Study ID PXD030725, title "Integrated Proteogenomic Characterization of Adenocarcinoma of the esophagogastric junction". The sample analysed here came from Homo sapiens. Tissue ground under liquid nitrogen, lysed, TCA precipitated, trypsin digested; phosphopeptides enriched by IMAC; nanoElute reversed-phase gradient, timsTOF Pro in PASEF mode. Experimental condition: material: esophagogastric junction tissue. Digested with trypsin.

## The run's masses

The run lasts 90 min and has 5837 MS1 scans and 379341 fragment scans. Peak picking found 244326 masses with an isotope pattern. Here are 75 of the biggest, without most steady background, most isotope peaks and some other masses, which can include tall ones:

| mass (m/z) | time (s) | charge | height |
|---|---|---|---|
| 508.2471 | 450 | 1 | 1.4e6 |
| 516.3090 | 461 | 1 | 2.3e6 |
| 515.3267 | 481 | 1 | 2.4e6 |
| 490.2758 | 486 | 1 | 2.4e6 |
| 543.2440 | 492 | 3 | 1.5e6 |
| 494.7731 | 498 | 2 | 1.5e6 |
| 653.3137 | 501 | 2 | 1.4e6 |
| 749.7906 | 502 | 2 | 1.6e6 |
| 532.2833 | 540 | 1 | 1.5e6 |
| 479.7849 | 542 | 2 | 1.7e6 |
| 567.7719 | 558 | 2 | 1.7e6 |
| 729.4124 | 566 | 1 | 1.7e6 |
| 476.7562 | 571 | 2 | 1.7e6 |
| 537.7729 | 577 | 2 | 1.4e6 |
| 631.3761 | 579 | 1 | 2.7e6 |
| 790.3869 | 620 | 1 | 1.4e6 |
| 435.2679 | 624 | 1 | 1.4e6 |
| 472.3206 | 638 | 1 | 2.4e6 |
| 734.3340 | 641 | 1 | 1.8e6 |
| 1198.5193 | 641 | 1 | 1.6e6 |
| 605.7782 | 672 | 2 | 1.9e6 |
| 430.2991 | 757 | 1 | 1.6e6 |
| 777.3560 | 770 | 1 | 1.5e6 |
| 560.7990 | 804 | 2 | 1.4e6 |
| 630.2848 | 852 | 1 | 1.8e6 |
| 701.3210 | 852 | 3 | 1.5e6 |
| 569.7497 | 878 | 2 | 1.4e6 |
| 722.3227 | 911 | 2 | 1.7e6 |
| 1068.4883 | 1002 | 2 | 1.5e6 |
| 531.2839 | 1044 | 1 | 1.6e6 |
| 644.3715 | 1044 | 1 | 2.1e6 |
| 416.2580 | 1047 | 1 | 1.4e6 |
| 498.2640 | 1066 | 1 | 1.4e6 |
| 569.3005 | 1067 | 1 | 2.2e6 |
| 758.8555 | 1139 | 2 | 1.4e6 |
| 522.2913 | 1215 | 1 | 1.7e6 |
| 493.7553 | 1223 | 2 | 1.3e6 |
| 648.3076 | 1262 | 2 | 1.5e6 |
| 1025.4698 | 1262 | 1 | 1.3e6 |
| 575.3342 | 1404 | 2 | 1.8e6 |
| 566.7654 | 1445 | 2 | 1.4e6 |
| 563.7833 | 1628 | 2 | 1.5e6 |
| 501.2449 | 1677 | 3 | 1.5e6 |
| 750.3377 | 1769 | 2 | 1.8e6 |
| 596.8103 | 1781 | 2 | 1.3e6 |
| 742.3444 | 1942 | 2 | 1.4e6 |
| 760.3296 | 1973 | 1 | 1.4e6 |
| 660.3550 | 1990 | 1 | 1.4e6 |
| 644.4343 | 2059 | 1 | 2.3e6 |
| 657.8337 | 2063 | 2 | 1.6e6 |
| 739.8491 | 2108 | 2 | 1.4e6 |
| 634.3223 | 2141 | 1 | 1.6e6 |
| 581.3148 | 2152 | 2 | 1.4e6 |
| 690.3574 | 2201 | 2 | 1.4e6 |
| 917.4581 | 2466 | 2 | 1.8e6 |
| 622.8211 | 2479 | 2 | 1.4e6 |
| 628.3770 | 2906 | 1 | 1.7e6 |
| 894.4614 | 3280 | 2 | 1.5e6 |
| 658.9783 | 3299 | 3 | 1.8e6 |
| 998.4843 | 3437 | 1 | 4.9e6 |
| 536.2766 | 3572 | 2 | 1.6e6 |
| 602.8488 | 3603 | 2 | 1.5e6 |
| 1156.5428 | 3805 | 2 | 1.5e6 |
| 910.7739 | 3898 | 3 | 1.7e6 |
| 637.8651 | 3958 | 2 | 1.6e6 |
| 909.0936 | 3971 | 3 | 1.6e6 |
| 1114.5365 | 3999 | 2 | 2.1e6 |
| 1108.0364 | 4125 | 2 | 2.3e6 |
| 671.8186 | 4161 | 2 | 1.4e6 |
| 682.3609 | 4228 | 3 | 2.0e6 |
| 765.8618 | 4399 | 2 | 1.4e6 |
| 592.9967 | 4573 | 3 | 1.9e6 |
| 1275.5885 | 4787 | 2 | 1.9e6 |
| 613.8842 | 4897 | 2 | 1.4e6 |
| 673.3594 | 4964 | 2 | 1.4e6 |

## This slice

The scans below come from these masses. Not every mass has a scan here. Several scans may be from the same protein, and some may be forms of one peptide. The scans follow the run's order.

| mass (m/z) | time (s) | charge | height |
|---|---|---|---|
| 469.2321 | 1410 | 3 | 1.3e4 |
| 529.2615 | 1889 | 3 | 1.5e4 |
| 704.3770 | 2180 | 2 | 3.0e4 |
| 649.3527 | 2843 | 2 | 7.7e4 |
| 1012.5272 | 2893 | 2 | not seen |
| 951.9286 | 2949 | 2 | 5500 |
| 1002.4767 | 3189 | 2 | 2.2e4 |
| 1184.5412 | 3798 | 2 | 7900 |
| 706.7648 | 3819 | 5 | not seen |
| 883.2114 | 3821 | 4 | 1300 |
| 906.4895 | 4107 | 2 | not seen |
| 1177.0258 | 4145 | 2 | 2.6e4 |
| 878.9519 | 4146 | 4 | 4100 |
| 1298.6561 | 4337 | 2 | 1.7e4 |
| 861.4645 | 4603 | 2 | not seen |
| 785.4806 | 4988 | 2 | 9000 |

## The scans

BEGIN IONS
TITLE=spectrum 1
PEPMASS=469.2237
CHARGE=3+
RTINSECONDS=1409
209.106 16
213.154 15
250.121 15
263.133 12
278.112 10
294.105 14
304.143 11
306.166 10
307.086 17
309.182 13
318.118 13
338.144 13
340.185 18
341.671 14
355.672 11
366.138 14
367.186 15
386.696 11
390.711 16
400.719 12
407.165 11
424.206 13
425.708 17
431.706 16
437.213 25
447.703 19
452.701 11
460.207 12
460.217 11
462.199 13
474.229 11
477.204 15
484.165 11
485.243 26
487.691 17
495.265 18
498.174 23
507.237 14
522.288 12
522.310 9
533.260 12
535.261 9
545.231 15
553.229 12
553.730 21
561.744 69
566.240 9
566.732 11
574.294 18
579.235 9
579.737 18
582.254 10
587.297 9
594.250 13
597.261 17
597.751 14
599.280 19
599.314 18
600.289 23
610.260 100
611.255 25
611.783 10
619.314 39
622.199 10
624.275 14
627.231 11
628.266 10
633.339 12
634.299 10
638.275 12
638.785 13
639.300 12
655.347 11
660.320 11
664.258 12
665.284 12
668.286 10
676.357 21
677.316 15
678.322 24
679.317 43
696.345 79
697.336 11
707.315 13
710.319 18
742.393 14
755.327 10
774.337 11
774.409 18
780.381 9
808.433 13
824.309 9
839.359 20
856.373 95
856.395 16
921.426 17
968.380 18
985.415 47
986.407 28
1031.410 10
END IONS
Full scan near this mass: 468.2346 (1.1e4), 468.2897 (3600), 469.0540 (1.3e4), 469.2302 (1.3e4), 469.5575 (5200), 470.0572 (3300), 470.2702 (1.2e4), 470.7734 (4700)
Ranking: unknown

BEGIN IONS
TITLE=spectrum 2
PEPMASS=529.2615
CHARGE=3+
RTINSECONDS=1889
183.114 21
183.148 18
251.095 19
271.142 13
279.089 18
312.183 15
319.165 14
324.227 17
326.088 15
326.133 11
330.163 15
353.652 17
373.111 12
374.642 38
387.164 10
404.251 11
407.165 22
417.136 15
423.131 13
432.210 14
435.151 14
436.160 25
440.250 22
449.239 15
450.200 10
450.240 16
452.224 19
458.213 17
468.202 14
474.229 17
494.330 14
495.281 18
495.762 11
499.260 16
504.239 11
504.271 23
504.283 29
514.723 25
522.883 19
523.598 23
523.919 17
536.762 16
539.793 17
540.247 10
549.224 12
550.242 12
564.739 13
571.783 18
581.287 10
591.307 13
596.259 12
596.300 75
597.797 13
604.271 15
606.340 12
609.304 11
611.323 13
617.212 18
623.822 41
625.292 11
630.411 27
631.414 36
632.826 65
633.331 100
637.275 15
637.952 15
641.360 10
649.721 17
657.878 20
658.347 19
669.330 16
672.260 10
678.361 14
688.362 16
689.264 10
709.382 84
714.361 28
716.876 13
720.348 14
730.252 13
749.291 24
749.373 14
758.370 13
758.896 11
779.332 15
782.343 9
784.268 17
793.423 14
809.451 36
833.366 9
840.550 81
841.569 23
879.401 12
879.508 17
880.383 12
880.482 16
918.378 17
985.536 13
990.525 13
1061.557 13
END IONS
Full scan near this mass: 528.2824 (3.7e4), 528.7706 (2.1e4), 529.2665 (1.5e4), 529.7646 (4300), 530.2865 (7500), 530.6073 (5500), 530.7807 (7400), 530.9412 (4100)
Ranking:
#1 ASYGEAQAVLFHHR (prob. 0.99)
Source protein: Alpha-(1,3)-fucosyltransferase 4 (FUT4, P22083)
Explained peaks: y11++ 13C = 633.331, y5 = 709.382, y4 = 596.300, y11++ = 632.826, y11-H2O++ = 623.822, y8++ = 504.283, y12++ = 714.361, p-NH3+++ = 523.598, y7++ = 440.250, y9++ = 539.793, y7 = 879.508, y3 = 449.239, y2 = 312.183, y3-NH3 = 432.210, y13-NH3++ = 749.373, y9-NH3 = 1061.557, int. AQA = 271.142, y8-NH3 = 990.525, y8-NH3++ = 495.762

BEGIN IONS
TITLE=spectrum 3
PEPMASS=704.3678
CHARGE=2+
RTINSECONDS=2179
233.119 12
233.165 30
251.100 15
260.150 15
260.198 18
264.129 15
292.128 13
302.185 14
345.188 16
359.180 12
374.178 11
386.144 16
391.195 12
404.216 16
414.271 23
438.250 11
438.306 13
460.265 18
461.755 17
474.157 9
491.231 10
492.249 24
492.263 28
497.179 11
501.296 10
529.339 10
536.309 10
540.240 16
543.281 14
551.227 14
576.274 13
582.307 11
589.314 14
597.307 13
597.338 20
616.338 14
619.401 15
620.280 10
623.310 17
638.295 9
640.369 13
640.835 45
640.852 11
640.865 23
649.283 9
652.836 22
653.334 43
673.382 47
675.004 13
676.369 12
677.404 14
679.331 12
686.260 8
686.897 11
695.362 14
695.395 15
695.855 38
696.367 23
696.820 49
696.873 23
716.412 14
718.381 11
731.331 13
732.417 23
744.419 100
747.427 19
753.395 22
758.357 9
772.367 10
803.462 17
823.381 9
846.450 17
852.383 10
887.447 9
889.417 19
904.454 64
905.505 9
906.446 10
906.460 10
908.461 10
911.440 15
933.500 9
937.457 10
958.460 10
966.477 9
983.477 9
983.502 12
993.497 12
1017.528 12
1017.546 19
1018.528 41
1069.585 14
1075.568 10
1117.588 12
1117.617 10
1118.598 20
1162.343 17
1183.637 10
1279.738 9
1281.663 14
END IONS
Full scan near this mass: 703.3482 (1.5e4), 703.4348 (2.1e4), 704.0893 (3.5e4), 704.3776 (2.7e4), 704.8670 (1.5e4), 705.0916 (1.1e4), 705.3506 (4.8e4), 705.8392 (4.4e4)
Ranking:
#1 QYVLC[Carbamidomethyl]AATSPAVK (prob. 0.99)
Source protein: Alpha-globin transcription factor CP2 (TFCP2, Q12800) (or a close relative)
Explained peaks: y8 = 744.419, y9 = 904.454, y7 = 673.382, p-NH3++ = 695.855, y4 = 414.271, y10 = 1017.546, b8-H2O = 889.417, a2 = 264.129, p-H2O++ = 695.362, b2 = 292.128, b3 = 391.195, y5 = 501.296

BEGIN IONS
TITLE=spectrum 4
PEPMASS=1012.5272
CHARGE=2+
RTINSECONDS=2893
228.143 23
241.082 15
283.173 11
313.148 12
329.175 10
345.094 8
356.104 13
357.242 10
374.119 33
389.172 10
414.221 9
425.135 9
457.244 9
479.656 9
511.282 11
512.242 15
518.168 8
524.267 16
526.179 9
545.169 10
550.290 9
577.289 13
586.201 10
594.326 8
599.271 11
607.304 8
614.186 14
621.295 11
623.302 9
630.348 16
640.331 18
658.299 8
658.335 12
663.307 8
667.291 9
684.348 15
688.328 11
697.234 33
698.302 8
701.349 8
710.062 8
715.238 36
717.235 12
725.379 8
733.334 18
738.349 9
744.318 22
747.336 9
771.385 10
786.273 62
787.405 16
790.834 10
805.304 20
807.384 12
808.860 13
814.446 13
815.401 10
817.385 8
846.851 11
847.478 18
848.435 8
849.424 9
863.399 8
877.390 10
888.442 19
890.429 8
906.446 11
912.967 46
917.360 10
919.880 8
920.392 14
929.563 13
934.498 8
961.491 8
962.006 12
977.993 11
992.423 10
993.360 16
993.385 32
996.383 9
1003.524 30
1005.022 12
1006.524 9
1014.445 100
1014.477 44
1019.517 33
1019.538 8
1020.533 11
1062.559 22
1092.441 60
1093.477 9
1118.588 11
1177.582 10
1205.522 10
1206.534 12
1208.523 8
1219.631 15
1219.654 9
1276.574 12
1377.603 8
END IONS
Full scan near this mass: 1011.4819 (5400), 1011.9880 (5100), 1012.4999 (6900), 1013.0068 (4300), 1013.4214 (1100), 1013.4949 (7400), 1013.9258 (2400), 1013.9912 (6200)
Ranking:
#1 TVGATVEFTVGDKPVSNFR (prob. 0.90)
Source protein: Protein unc-119 homolog B (UNC119B, A6NIH7)
Explained peaks: y9 = 1019.517, p-H2O++ = 1003.524, b11 = 1062.559, b9-H2O = 888.442, b7-H2O = 640.331, y7 = 847.478, b8-H2O = 787.405, a7 = 630.348, y18++ = 962.006, b7 = 658.335, b9 = 906.446, b6-H2O = 511.282, y10 = 1118.588, b12 = 1177.582, y11 = 1219.654, y15++ = 848.435

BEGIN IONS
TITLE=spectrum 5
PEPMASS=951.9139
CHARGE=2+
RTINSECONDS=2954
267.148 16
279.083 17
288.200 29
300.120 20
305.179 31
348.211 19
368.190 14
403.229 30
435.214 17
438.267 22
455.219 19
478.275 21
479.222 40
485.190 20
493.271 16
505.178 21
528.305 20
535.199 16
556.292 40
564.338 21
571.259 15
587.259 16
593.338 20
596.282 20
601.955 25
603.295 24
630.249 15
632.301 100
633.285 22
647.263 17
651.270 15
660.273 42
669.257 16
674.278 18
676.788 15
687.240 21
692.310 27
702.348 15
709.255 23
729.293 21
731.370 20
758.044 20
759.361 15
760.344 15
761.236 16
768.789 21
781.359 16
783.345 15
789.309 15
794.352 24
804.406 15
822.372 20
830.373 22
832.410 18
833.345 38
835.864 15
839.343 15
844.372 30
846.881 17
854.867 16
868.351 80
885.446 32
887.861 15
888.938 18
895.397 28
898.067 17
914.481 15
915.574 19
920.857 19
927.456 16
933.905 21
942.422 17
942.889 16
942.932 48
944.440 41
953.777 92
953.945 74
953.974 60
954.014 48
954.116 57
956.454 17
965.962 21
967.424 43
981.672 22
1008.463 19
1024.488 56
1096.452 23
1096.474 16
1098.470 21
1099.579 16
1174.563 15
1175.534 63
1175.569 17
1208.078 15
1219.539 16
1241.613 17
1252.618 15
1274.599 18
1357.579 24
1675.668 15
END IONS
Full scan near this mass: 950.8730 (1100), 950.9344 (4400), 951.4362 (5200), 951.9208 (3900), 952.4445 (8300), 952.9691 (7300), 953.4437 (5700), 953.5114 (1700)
Ranking:
#1 NLSAC[Carbamidomethyl]GGFEVC[Carbamidomethyl]DDMVTK (prob. 0.90)
Source protein: HEAT repeat-containing protein 3 (HEATR3, Q7Z4Q2)
Explained peaks: y7 = 868.351, y8 = 967.424, b7 = 660.273, y12 = 1357.579, y4 = 478.275, p-H2O++ = 942.889, y9 = 1096.474, y15 = 1675.668, b4-H2O = 368.190

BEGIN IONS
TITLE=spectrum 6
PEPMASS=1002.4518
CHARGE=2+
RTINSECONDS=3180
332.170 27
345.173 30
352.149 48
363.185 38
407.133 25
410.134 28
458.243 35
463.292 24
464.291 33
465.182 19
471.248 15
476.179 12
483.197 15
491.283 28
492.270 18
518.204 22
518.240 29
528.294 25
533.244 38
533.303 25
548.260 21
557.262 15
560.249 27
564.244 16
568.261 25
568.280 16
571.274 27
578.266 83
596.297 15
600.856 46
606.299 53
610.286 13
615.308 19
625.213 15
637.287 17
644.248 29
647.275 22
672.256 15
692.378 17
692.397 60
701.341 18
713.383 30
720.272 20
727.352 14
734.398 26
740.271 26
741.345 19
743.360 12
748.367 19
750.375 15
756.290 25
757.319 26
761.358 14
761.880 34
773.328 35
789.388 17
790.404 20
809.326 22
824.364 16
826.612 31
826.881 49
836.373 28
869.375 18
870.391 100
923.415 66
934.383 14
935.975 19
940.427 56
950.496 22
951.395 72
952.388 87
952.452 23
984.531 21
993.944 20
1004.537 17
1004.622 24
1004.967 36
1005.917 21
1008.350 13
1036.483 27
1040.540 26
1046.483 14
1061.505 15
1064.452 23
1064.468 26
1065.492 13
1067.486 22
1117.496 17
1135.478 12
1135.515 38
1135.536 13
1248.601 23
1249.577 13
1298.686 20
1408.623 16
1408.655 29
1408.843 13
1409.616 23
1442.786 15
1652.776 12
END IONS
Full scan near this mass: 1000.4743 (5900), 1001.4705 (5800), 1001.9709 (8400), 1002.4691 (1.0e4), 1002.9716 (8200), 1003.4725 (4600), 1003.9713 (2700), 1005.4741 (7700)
Ranking:
#1 TYSMIC[Carbamidomethyl]LAIDDDDKTDK (prob. 0.99)
Source protein: Rhophilin-2 (RHPN2, Q8IUC4)
Explained peaks: y15++ = 870.391, b5-H2O = 578.266, y8 = 951.395, b8 = 940.427, y5 = 606.299, y14++ = 826.881, b3 = 352.149, y3 = 363.185, y10 = 1135.515, int. IC[Carbamidomethyl]LA = 458.243, y3-H2O = 345.173, y7 = 836.373, y4 = 491.283, y9 = 1064.468, y10++ = 568.261, y11 = 1248.601, y12 13C = 1409.616, p-NH3++ = 993.944, b4-H2O = 465.182, b7 = 869.375, y10-H2O = 1117.496, y12 = 1408.623, b4 = 483.197, y13++ = 761.358, y9-H2O = 1046.483, y14 = 1652.776

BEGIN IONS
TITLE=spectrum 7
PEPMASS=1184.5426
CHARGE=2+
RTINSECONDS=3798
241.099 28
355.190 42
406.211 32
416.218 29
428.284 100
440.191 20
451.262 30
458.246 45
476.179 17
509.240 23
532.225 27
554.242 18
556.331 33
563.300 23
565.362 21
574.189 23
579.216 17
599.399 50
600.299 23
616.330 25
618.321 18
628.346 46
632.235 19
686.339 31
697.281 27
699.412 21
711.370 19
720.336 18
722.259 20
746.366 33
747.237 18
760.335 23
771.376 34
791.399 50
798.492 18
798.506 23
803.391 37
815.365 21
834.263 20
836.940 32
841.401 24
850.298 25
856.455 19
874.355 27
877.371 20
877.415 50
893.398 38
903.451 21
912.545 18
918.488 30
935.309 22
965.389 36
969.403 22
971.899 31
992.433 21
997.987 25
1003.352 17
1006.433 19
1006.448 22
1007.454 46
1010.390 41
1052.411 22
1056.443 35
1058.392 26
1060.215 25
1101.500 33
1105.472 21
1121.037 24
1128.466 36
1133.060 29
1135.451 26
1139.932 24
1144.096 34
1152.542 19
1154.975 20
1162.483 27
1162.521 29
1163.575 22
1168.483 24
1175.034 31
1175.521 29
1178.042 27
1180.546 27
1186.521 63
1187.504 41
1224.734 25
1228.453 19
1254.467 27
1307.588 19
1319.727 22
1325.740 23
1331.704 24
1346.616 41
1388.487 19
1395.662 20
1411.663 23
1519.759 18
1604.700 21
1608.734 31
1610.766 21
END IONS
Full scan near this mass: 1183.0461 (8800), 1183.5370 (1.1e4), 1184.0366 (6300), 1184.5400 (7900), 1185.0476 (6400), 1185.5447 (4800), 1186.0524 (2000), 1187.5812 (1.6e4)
Ranking:
#1 QDMEQAM[Oxidation]TSSEMANSLGLPALK (prob. 0.75)
#2 QDMEQAMTSSEM[Oxidation]ANSLGLPALK (prob. 0.05)
#3 QDM[Oxidation]EQAMTSSEMANSLGLPALK (prob. 0.05)
Source protein: ADP-ribosylation factor-like protein 1 (ARL1, P40616)
Explained peaks for the first candidate: y4 = 428.284, p-H2O++ = 1175.521, b11 = 1254.467, b7 = 850.298, y8 = 798.506, b5 = 632.235, p-CH4SO++ = 1152.542, y9 = 912.545

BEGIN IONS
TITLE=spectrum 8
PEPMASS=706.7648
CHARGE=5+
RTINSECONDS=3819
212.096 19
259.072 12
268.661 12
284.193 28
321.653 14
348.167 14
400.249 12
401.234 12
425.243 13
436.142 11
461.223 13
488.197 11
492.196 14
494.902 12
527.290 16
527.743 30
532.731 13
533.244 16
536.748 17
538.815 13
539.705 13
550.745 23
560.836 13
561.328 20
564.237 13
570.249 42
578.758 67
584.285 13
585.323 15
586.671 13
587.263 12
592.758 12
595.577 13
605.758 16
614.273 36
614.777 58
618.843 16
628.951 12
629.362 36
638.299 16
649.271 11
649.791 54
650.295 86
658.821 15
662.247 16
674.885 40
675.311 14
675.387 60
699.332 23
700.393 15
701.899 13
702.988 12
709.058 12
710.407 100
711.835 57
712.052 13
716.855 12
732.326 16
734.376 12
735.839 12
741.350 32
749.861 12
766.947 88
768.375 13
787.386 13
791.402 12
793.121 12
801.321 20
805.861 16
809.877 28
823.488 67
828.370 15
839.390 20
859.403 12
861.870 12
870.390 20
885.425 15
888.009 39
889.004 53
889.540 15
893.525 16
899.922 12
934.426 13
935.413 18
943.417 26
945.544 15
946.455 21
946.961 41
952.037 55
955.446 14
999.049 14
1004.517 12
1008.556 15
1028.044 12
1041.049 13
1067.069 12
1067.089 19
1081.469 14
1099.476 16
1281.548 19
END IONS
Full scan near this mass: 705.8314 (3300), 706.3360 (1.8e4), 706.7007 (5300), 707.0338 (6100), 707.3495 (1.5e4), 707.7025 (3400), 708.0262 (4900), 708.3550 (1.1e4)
Ranking:
#1 QAPHHAADDGVGAAVTEQELLALDTIRPEHVLR (prob. 0.99)
Source protein: Protein unc-119 homolog B (UNC119B, A6NIH7)
Explained peaks: y12++ = 710.407, y13++ = 766.947, b14++ 13C = 650.295, b12++ = 578.758, y14++ = 823.488, y11++ 13C = 675.387, y16++ = 952.037, b14++ = 649.791, b12-NH3++ = 570.249, y11++ = 674.885, y15++ = 888.009, b13++ = 614.273, b16-NH3++ = 741.350, b9 = 943.417, b15++ = 699.332, y18++ = 1067.089, b14-NH3 = 1281.548, b13-NH3++ = 605.758, b11 = 1099.476, b17-NH3++ = 805.861, b8 = 828.370, b7-H2O++ = 348.167, b11-H2O = 1081.469, b6++ = 321.653, b10-NH3++ = 492.196, y9++ = 560.836, y12-NH3++ = 701.899, b19-NH3++ = 934.426, b19+++ = 628.951, b16++ = 749.861, int. TEQE = 488.197

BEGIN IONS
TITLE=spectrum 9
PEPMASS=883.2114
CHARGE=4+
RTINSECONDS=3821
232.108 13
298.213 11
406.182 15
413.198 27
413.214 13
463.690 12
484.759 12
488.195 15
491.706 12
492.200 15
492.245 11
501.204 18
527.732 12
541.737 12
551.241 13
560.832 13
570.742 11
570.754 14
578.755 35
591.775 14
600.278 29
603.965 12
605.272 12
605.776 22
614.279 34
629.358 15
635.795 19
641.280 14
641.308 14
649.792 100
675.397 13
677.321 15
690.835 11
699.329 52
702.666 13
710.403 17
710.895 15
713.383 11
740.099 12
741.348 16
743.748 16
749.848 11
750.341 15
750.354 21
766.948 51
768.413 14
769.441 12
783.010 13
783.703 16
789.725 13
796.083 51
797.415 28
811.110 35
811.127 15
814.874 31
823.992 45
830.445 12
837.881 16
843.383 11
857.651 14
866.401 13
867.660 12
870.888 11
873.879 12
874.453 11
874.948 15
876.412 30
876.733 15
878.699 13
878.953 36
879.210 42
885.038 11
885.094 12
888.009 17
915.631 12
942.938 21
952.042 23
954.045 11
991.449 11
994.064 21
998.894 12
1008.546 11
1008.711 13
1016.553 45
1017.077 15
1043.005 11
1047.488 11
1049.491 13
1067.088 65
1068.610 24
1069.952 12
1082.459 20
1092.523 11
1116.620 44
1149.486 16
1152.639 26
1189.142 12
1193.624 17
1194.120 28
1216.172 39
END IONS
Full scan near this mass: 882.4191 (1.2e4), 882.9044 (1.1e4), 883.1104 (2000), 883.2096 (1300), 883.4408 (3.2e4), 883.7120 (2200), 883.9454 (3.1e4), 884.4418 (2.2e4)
The same neutral mass as scan 8, in a different charge state and at about the same time. The peaks in common include scan 8's b15++, b16++, y9++, y12++, y13++, y15++, y16++ and y18++.
Ranking:
#1 QAPHHAADDGVGAAVTEQELLALDTIRPEHVLR (prob. 0.90)
Source protein: Protein unc-119 homolog B (UNC119B, A6NIH7)
Explained peaks: b14++ = 649.792, y18++ = 1067.088, b15++ = 699.329, y13++ = 766.948, y17++ = 1016.553, y19++ = 1116.620, p-NH3++++ 13C = 879.210, y22++ = 1216.172, p-NH3++++ = 878.953, b12++ = 578.755, y22+++ = 811.110, b13++ = 614.279, y16++ = 952.042, b13-NH3++ = 605.776, b19++ = 942.938, b11-NH3 = 1082.459, y15++ = 888.009, y12++ = 710.403, b16-NH3++ = 741.348, b8-NH3++ = 406.182, int. TEQE = 488.195, b10-NH3++ = 492.200, b14-NH3++ = 641.280, p-H2O++++ = 878.699, y9++ = 560.832, b9-NH3++ = 463.690, b10-H2O++ = 491.706, b11-NH3++ = 541.737, b13-H2O++ = 605.272, int. LLA = 298.213, b21-NH3++ = 1047.488, b16++ = 749.848

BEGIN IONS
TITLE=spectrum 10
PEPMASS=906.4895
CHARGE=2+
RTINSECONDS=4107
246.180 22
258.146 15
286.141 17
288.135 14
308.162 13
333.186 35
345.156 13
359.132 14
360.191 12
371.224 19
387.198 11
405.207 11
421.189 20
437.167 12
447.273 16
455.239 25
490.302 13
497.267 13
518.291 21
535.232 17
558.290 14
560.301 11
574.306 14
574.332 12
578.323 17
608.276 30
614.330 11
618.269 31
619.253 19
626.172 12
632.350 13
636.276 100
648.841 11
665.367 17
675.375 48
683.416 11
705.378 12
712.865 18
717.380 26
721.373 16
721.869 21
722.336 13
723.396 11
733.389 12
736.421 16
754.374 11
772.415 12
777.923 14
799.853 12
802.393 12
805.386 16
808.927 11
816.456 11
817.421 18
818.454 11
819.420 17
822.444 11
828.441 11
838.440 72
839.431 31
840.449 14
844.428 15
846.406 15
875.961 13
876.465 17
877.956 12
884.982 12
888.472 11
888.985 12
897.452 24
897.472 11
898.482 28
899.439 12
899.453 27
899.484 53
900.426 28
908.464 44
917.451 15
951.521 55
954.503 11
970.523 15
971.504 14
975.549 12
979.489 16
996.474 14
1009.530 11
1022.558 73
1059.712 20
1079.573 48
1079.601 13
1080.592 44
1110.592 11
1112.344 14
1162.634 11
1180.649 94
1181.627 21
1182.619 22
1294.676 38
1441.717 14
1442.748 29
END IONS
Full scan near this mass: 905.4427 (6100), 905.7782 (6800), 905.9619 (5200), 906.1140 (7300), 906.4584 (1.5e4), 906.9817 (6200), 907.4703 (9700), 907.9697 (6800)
Ranking:
#1 ASVLFNTGALYTQIGTR (prob. 0.99)
Source protein: Rhophilin-2 (RHPN2, Q8IUC4)
Explained peaks: y11 = 1180.649, y9 = 1022.558, y7 = 838.440, y8 = 951.521, y10 = 1079.573, y6 = 675.375, y12 = 1294.676, y3 = 333.186, b5 = 518.291, y13++ 13C = 721.869, b4 = 371.224, y13-NH3++ = 712.865, y13++ = 721.373, b3 = 258.146, b9-NH3 = 844.428, y13 = 1441.717, y14++ = 777.923, a5 = 490.302, b6 = 632.350, y5 = 574.332, b7 = 733.389, y15-H2O++ = 818.454, p-H2O++ = 897.472, y11-H2O = 1162.634, b6-H2O = 614.330

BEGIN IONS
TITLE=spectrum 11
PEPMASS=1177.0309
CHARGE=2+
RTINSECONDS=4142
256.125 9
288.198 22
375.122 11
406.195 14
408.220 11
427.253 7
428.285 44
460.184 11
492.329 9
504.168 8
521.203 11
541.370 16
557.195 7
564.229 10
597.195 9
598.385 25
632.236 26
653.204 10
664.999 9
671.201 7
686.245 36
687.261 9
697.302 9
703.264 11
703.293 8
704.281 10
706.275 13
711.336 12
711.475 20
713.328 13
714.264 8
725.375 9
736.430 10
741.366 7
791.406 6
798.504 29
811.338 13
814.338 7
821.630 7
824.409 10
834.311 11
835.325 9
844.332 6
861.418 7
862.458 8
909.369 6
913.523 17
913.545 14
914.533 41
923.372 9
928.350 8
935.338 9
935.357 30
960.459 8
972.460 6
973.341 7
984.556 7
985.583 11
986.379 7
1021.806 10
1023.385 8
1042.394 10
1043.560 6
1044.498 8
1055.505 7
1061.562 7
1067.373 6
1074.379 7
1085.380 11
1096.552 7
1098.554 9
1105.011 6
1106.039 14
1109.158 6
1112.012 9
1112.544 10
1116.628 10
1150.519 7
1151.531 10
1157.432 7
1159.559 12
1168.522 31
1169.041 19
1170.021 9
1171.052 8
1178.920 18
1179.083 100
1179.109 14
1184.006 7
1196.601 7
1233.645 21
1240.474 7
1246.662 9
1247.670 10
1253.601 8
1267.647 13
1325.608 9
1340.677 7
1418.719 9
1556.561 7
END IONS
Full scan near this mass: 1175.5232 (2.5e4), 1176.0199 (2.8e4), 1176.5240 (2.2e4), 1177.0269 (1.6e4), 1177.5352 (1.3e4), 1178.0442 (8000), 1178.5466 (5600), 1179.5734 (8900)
Ranking:
#1 QDMEQAMTSSEMAN[Deamidated]SLGLPALK (prob. 0.98)
Source protein: ADP-ribosylation factor-like protein 1 (ARL1, P40616)
Explained peaks: y4 = 428.285, b6-NH3 = 686.245, p-NH3++ = 1168.522, b8 = 935.357, y8 = 798.504, b5 = 632.236, y6 = 598.385, y7 = 711.475, y5 = 541.370, y9 = 913.545, int. MEQA = 460.184, b7 = 834.311, b6 = 703.264, y14 = 1418.719, b4 = 504.168, y10 = 984.556, y20++ = 1055.505, y17++ = 861.418

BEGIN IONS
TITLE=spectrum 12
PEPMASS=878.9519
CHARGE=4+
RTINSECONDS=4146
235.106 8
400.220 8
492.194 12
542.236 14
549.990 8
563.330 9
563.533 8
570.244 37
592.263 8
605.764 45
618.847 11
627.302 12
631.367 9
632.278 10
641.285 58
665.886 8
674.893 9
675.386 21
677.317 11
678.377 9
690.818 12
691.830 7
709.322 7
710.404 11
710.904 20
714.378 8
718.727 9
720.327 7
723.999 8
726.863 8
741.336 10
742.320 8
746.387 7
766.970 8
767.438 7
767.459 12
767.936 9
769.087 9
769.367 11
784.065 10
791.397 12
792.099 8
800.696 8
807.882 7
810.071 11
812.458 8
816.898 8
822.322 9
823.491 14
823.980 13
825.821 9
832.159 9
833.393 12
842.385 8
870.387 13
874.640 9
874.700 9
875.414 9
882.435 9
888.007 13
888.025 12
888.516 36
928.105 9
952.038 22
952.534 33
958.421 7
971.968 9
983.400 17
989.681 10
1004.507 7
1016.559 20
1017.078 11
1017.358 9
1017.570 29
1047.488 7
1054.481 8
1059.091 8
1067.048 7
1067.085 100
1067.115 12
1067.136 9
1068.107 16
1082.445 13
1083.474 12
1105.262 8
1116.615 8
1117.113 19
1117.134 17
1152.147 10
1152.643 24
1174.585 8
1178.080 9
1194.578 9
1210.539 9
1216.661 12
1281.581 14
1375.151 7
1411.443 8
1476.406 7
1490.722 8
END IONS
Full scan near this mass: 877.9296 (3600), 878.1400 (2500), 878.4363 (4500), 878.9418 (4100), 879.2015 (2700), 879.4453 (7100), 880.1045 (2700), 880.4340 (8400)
Compared with scan 8, the neutral mass is about 17.01 Da lighter. The peaks in common include that scan's y11++, y12++, y14++, y15++, y16++ and y18++. Shifted by that mass, divided by the ion's charge: scan 8's b11 to 1082.445, b12++ to 570.244, b13++ to 605.764, b14++ to 641.285, b15++ to 690.818.
Ranking:
#1 [Gln->pyro-Glu]-QAPHHAADDGVGAAVTEQELLALDTIRPEHVLR (prob. 0.90)
Source protein: Protein unc-119 homolog B (UNC119B, A6NIH7)
Explained peaks: y18++ = 1067.085, b14++ = 641.285, b13++ = 605.764, b12++ = 570.244, y7-H2O = 888.516, y16++ 13C = 952.534, y20++ 13C = 1152.643, y16++ = 952.038, y17++ = 1016.559, y19++ 13C = 1117.113, b10 = 983.400, b14 = 1281.581, y14++ = 823.491, b11 = 1082.445, y15++ = 888.007, b10++ = 492.194, b15++ = 690.818, y12++ = 710.404, b16++ = 741.336, y20++ = 1152.147, b14-H2O++ = 632.278, y11++ = 674.893, p-NH3++++ = 874.700, b13 = 1210.539, y19++ = 1116.615, y21+++ = 792.099, y11-H2O++ = 665.886, b21++ = 1047.488

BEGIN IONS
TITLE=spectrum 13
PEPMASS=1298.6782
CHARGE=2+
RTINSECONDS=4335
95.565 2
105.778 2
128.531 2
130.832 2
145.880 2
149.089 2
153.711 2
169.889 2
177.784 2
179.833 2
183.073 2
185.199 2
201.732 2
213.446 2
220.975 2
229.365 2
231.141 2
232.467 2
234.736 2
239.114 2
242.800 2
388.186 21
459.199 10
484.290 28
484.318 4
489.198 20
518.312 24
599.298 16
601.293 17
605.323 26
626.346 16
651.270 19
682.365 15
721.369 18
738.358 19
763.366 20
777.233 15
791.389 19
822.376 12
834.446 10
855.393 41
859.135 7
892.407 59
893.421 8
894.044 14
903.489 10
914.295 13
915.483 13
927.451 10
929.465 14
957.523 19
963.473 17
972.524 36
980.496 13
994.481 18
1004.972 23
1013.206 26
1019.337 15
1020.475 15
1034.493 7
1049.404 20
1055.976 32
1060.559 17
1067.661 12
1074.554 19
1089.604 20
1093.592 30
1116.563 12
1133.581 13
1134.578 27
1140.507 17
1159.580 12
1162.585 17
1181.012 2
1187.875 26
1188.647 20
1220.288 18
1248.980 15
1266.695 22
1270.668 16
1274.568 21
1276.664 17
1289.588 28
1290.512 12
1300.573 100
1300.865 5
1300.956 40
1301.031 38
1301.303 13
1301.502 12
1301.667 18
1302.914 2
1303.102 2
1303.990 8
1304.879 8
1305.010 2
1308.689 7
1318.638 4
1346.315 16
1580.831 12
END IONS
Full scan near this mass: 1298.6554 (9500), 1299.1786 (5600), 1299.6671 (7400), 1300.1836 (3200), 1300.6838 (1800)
Ranking: no peptide assigned

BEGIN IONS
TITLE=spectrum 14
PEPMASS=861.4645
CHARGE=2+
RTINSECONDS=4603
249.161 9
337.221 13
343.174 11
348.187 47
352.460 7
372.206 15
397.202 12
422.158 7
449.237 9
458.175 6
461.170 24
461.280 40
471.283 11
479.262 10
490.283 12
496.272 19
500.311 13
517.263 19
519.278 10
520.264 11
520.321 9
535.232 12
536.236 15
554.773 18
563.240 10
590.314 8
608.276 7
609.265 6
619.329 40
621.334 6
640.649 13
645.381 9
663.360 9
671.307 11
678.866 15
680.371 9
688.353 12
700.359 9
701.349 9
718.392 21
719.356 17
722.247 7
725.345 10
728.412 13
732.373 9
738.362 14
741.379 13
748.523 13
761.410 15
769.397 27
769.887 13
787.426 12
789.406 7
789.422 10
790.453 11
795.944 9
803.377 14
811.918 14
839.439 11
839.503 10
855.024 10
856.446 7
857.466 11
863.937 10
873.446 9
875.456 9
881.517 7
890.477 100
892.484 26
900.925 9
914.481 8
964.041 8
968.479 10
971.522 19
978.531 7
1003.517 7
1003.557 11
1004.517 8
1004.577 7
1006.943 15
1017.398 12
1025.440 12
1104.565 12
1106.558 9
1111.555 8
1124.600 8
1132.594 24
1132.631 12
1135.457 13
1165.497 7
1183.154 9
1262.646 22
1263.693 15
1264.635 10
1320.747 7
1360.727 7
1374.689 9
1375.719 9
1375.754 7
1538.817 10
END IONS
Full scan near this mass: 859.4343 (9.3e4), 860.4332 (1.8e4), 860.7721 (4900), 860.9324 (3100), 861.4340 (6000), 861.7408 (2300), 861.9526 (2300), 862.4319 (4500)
Ranking:
#1 AIYLEELTAVELTEK (prob. 0.99)
Source protein: Alpha-globin transcription factor CP2 (TFCP2, Q12800)
Explained peaks: y8 = 890.477, b3 = 348.187, y5 = 619.329, y13++ = 769.397, y10 = 1132.594, y6 = 718.392, b6 = 719.356, y12-H2O++ = 678.866, y4 = 490.283, int. YLEE = 535.232, y9 = 1003.557, y7 = 789.422, int. IYLE = 519.278, y8-NH3 = 873.446, b6-H2O = 701.349, b5 = 590.314, b9 = 1004.517

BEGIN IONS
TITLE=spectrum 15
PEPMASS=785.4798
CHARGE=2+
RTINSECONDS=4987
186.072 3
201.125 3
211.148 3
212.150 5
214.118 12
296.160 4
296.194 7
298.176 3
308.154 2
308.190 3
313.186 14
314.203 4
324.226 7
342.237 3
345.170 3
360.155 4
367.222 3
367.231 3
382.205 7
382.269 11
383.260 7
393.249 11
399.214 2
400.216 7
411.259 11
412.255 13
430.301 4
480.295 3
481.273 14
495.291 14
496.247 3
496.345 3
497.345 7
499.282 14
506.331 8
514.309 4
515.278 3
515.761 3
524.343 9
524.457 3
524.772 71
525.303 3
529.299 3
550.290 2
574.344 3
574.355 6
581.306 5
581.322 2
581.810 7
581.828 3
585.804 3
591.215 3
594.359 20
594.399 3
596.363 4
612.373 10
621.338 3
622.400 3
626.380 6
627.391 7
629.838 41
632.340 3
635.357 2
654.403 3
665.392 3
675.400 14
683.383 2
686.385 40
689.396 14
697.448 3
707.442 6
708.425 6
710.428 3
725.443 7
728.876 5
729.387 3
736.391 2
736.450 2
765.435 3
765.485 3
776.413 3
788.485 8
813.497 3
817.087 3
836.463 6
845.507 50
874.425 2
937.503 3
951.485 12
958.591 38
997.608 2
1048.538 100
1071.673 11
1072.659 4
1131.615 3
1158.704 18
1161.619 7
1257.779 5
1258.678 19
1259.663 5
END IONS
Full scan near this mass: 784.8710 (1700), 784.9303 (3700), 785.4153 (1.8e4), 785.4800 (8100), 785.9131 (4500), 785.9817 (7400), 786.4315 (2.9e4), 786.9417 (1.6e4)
Ranking:
#1 VNVVSILGITGSVLAK (prob. 0.99)
Source protein: HEAT repeat-containing protein 3 (HEATR3, Q7Z4Q2)
Explained peaks: y9 = 845.507, y10 = 958.591, b6-H2O = 594.359, y12 = 1158.704, b5-H2O = 481.273, y7 = 675.400, b5 = 499.282, b3 = 313.186, b4 = 412.255, b2 = 214.118, y11 = 1071.673, b6 = 612.373, y8 = 788.485, int. NVVS = 400.216, b7-H2O = 707.442, b7-NH3 = 708.425, y6 = 574.355, y13 = 1257.779, b3-NH3 = 296.160, y3-NH3 = 314.203, y4 = 430.301, y2-NH3 = 201.125

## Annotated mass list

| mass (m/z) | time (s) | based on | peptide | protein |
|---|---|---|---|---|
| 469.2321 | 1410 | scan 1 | unlabelled | - |
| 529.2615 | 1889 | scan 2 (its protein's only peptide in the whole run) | ASYGEAQAVLFHHR | FUT4 (rests on one peptide) |
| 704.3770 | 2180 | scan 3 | QYVLC[Carbamidomethyl]AATSPAVK | TFCP2 (or a close relative) |
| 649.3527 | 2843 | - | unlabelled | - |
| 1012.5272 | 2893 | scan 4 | TVGATVEFTVGDKPVSNFR | UNC119B |
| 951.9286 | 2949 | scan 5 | NLSAC[Carbamidomethyl]GGFEVC[Carbamidomethyl]DDMVTK | HEATR3 |
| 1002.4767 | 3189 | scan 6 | TYSMIC[Carbamidomethyl]LAIDDDDKTDK | RHPN2 |
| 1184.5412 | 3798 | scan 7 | QDMEQAM[Oxidation]TSSEMANSLGLPALK (site uncertain) | ARL1 |
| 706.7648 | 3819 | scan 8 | QAPHHAADDGVGAAVTEQELLALDTIRPEHVLR | UNC119B |
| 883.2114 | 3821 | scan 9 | QAPHHAADDGVGAAVTEQELLALDTIRPEHVLR | UNC119B |
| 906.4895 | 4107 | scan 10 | ASVLFNTGALYTQIGTR | RHPN2 |
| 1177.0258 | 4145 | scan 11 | QDMEQAMTSSEMAN[Deamidated]SLGLPALK | ARL1 |
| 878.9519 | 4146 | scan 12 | [Gln->pyro-Glu]-QAPHHAADDGVGAAVTEQELLALDTIRPEHVLR | UNC119B |
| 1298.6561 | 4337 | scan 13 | unlabelled | - |
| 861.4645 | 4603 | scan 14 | AIYLEELTAVELTEK | TFCP2 |
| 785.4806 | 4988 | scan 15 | VNVVSILGITGSVLAK | HEATR3 |

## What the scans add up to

- Scans 3 and 14: 2 peptides of Alpha-globin transcription factor CP2 (TFCP2, Q12800). These scans cover residues 68-80 and 429-443 of its 502 residues. 1 of the peptides could also come from a close relative.
- Scans 4, 8, 9 and 12: 2 peptides of Protein unc-119 homolog B (UNC119B, A6NIH7). These scans cover residues 43-75 and 153-171 of its 251 residues.
- Scans 5 and 15: 2 peptides of HEAT repeat-containing protein 3 (HEATR3, Q7Z4Q2). These scans cover residues 105-121 and 557-572 of its 680 residues.
- Scans 6 and 10: 2 peptides of Rhophilin-2 (RHPN2, Q8IUC4). These scans cover residues 217-233 and 614-630 of its 686 residues.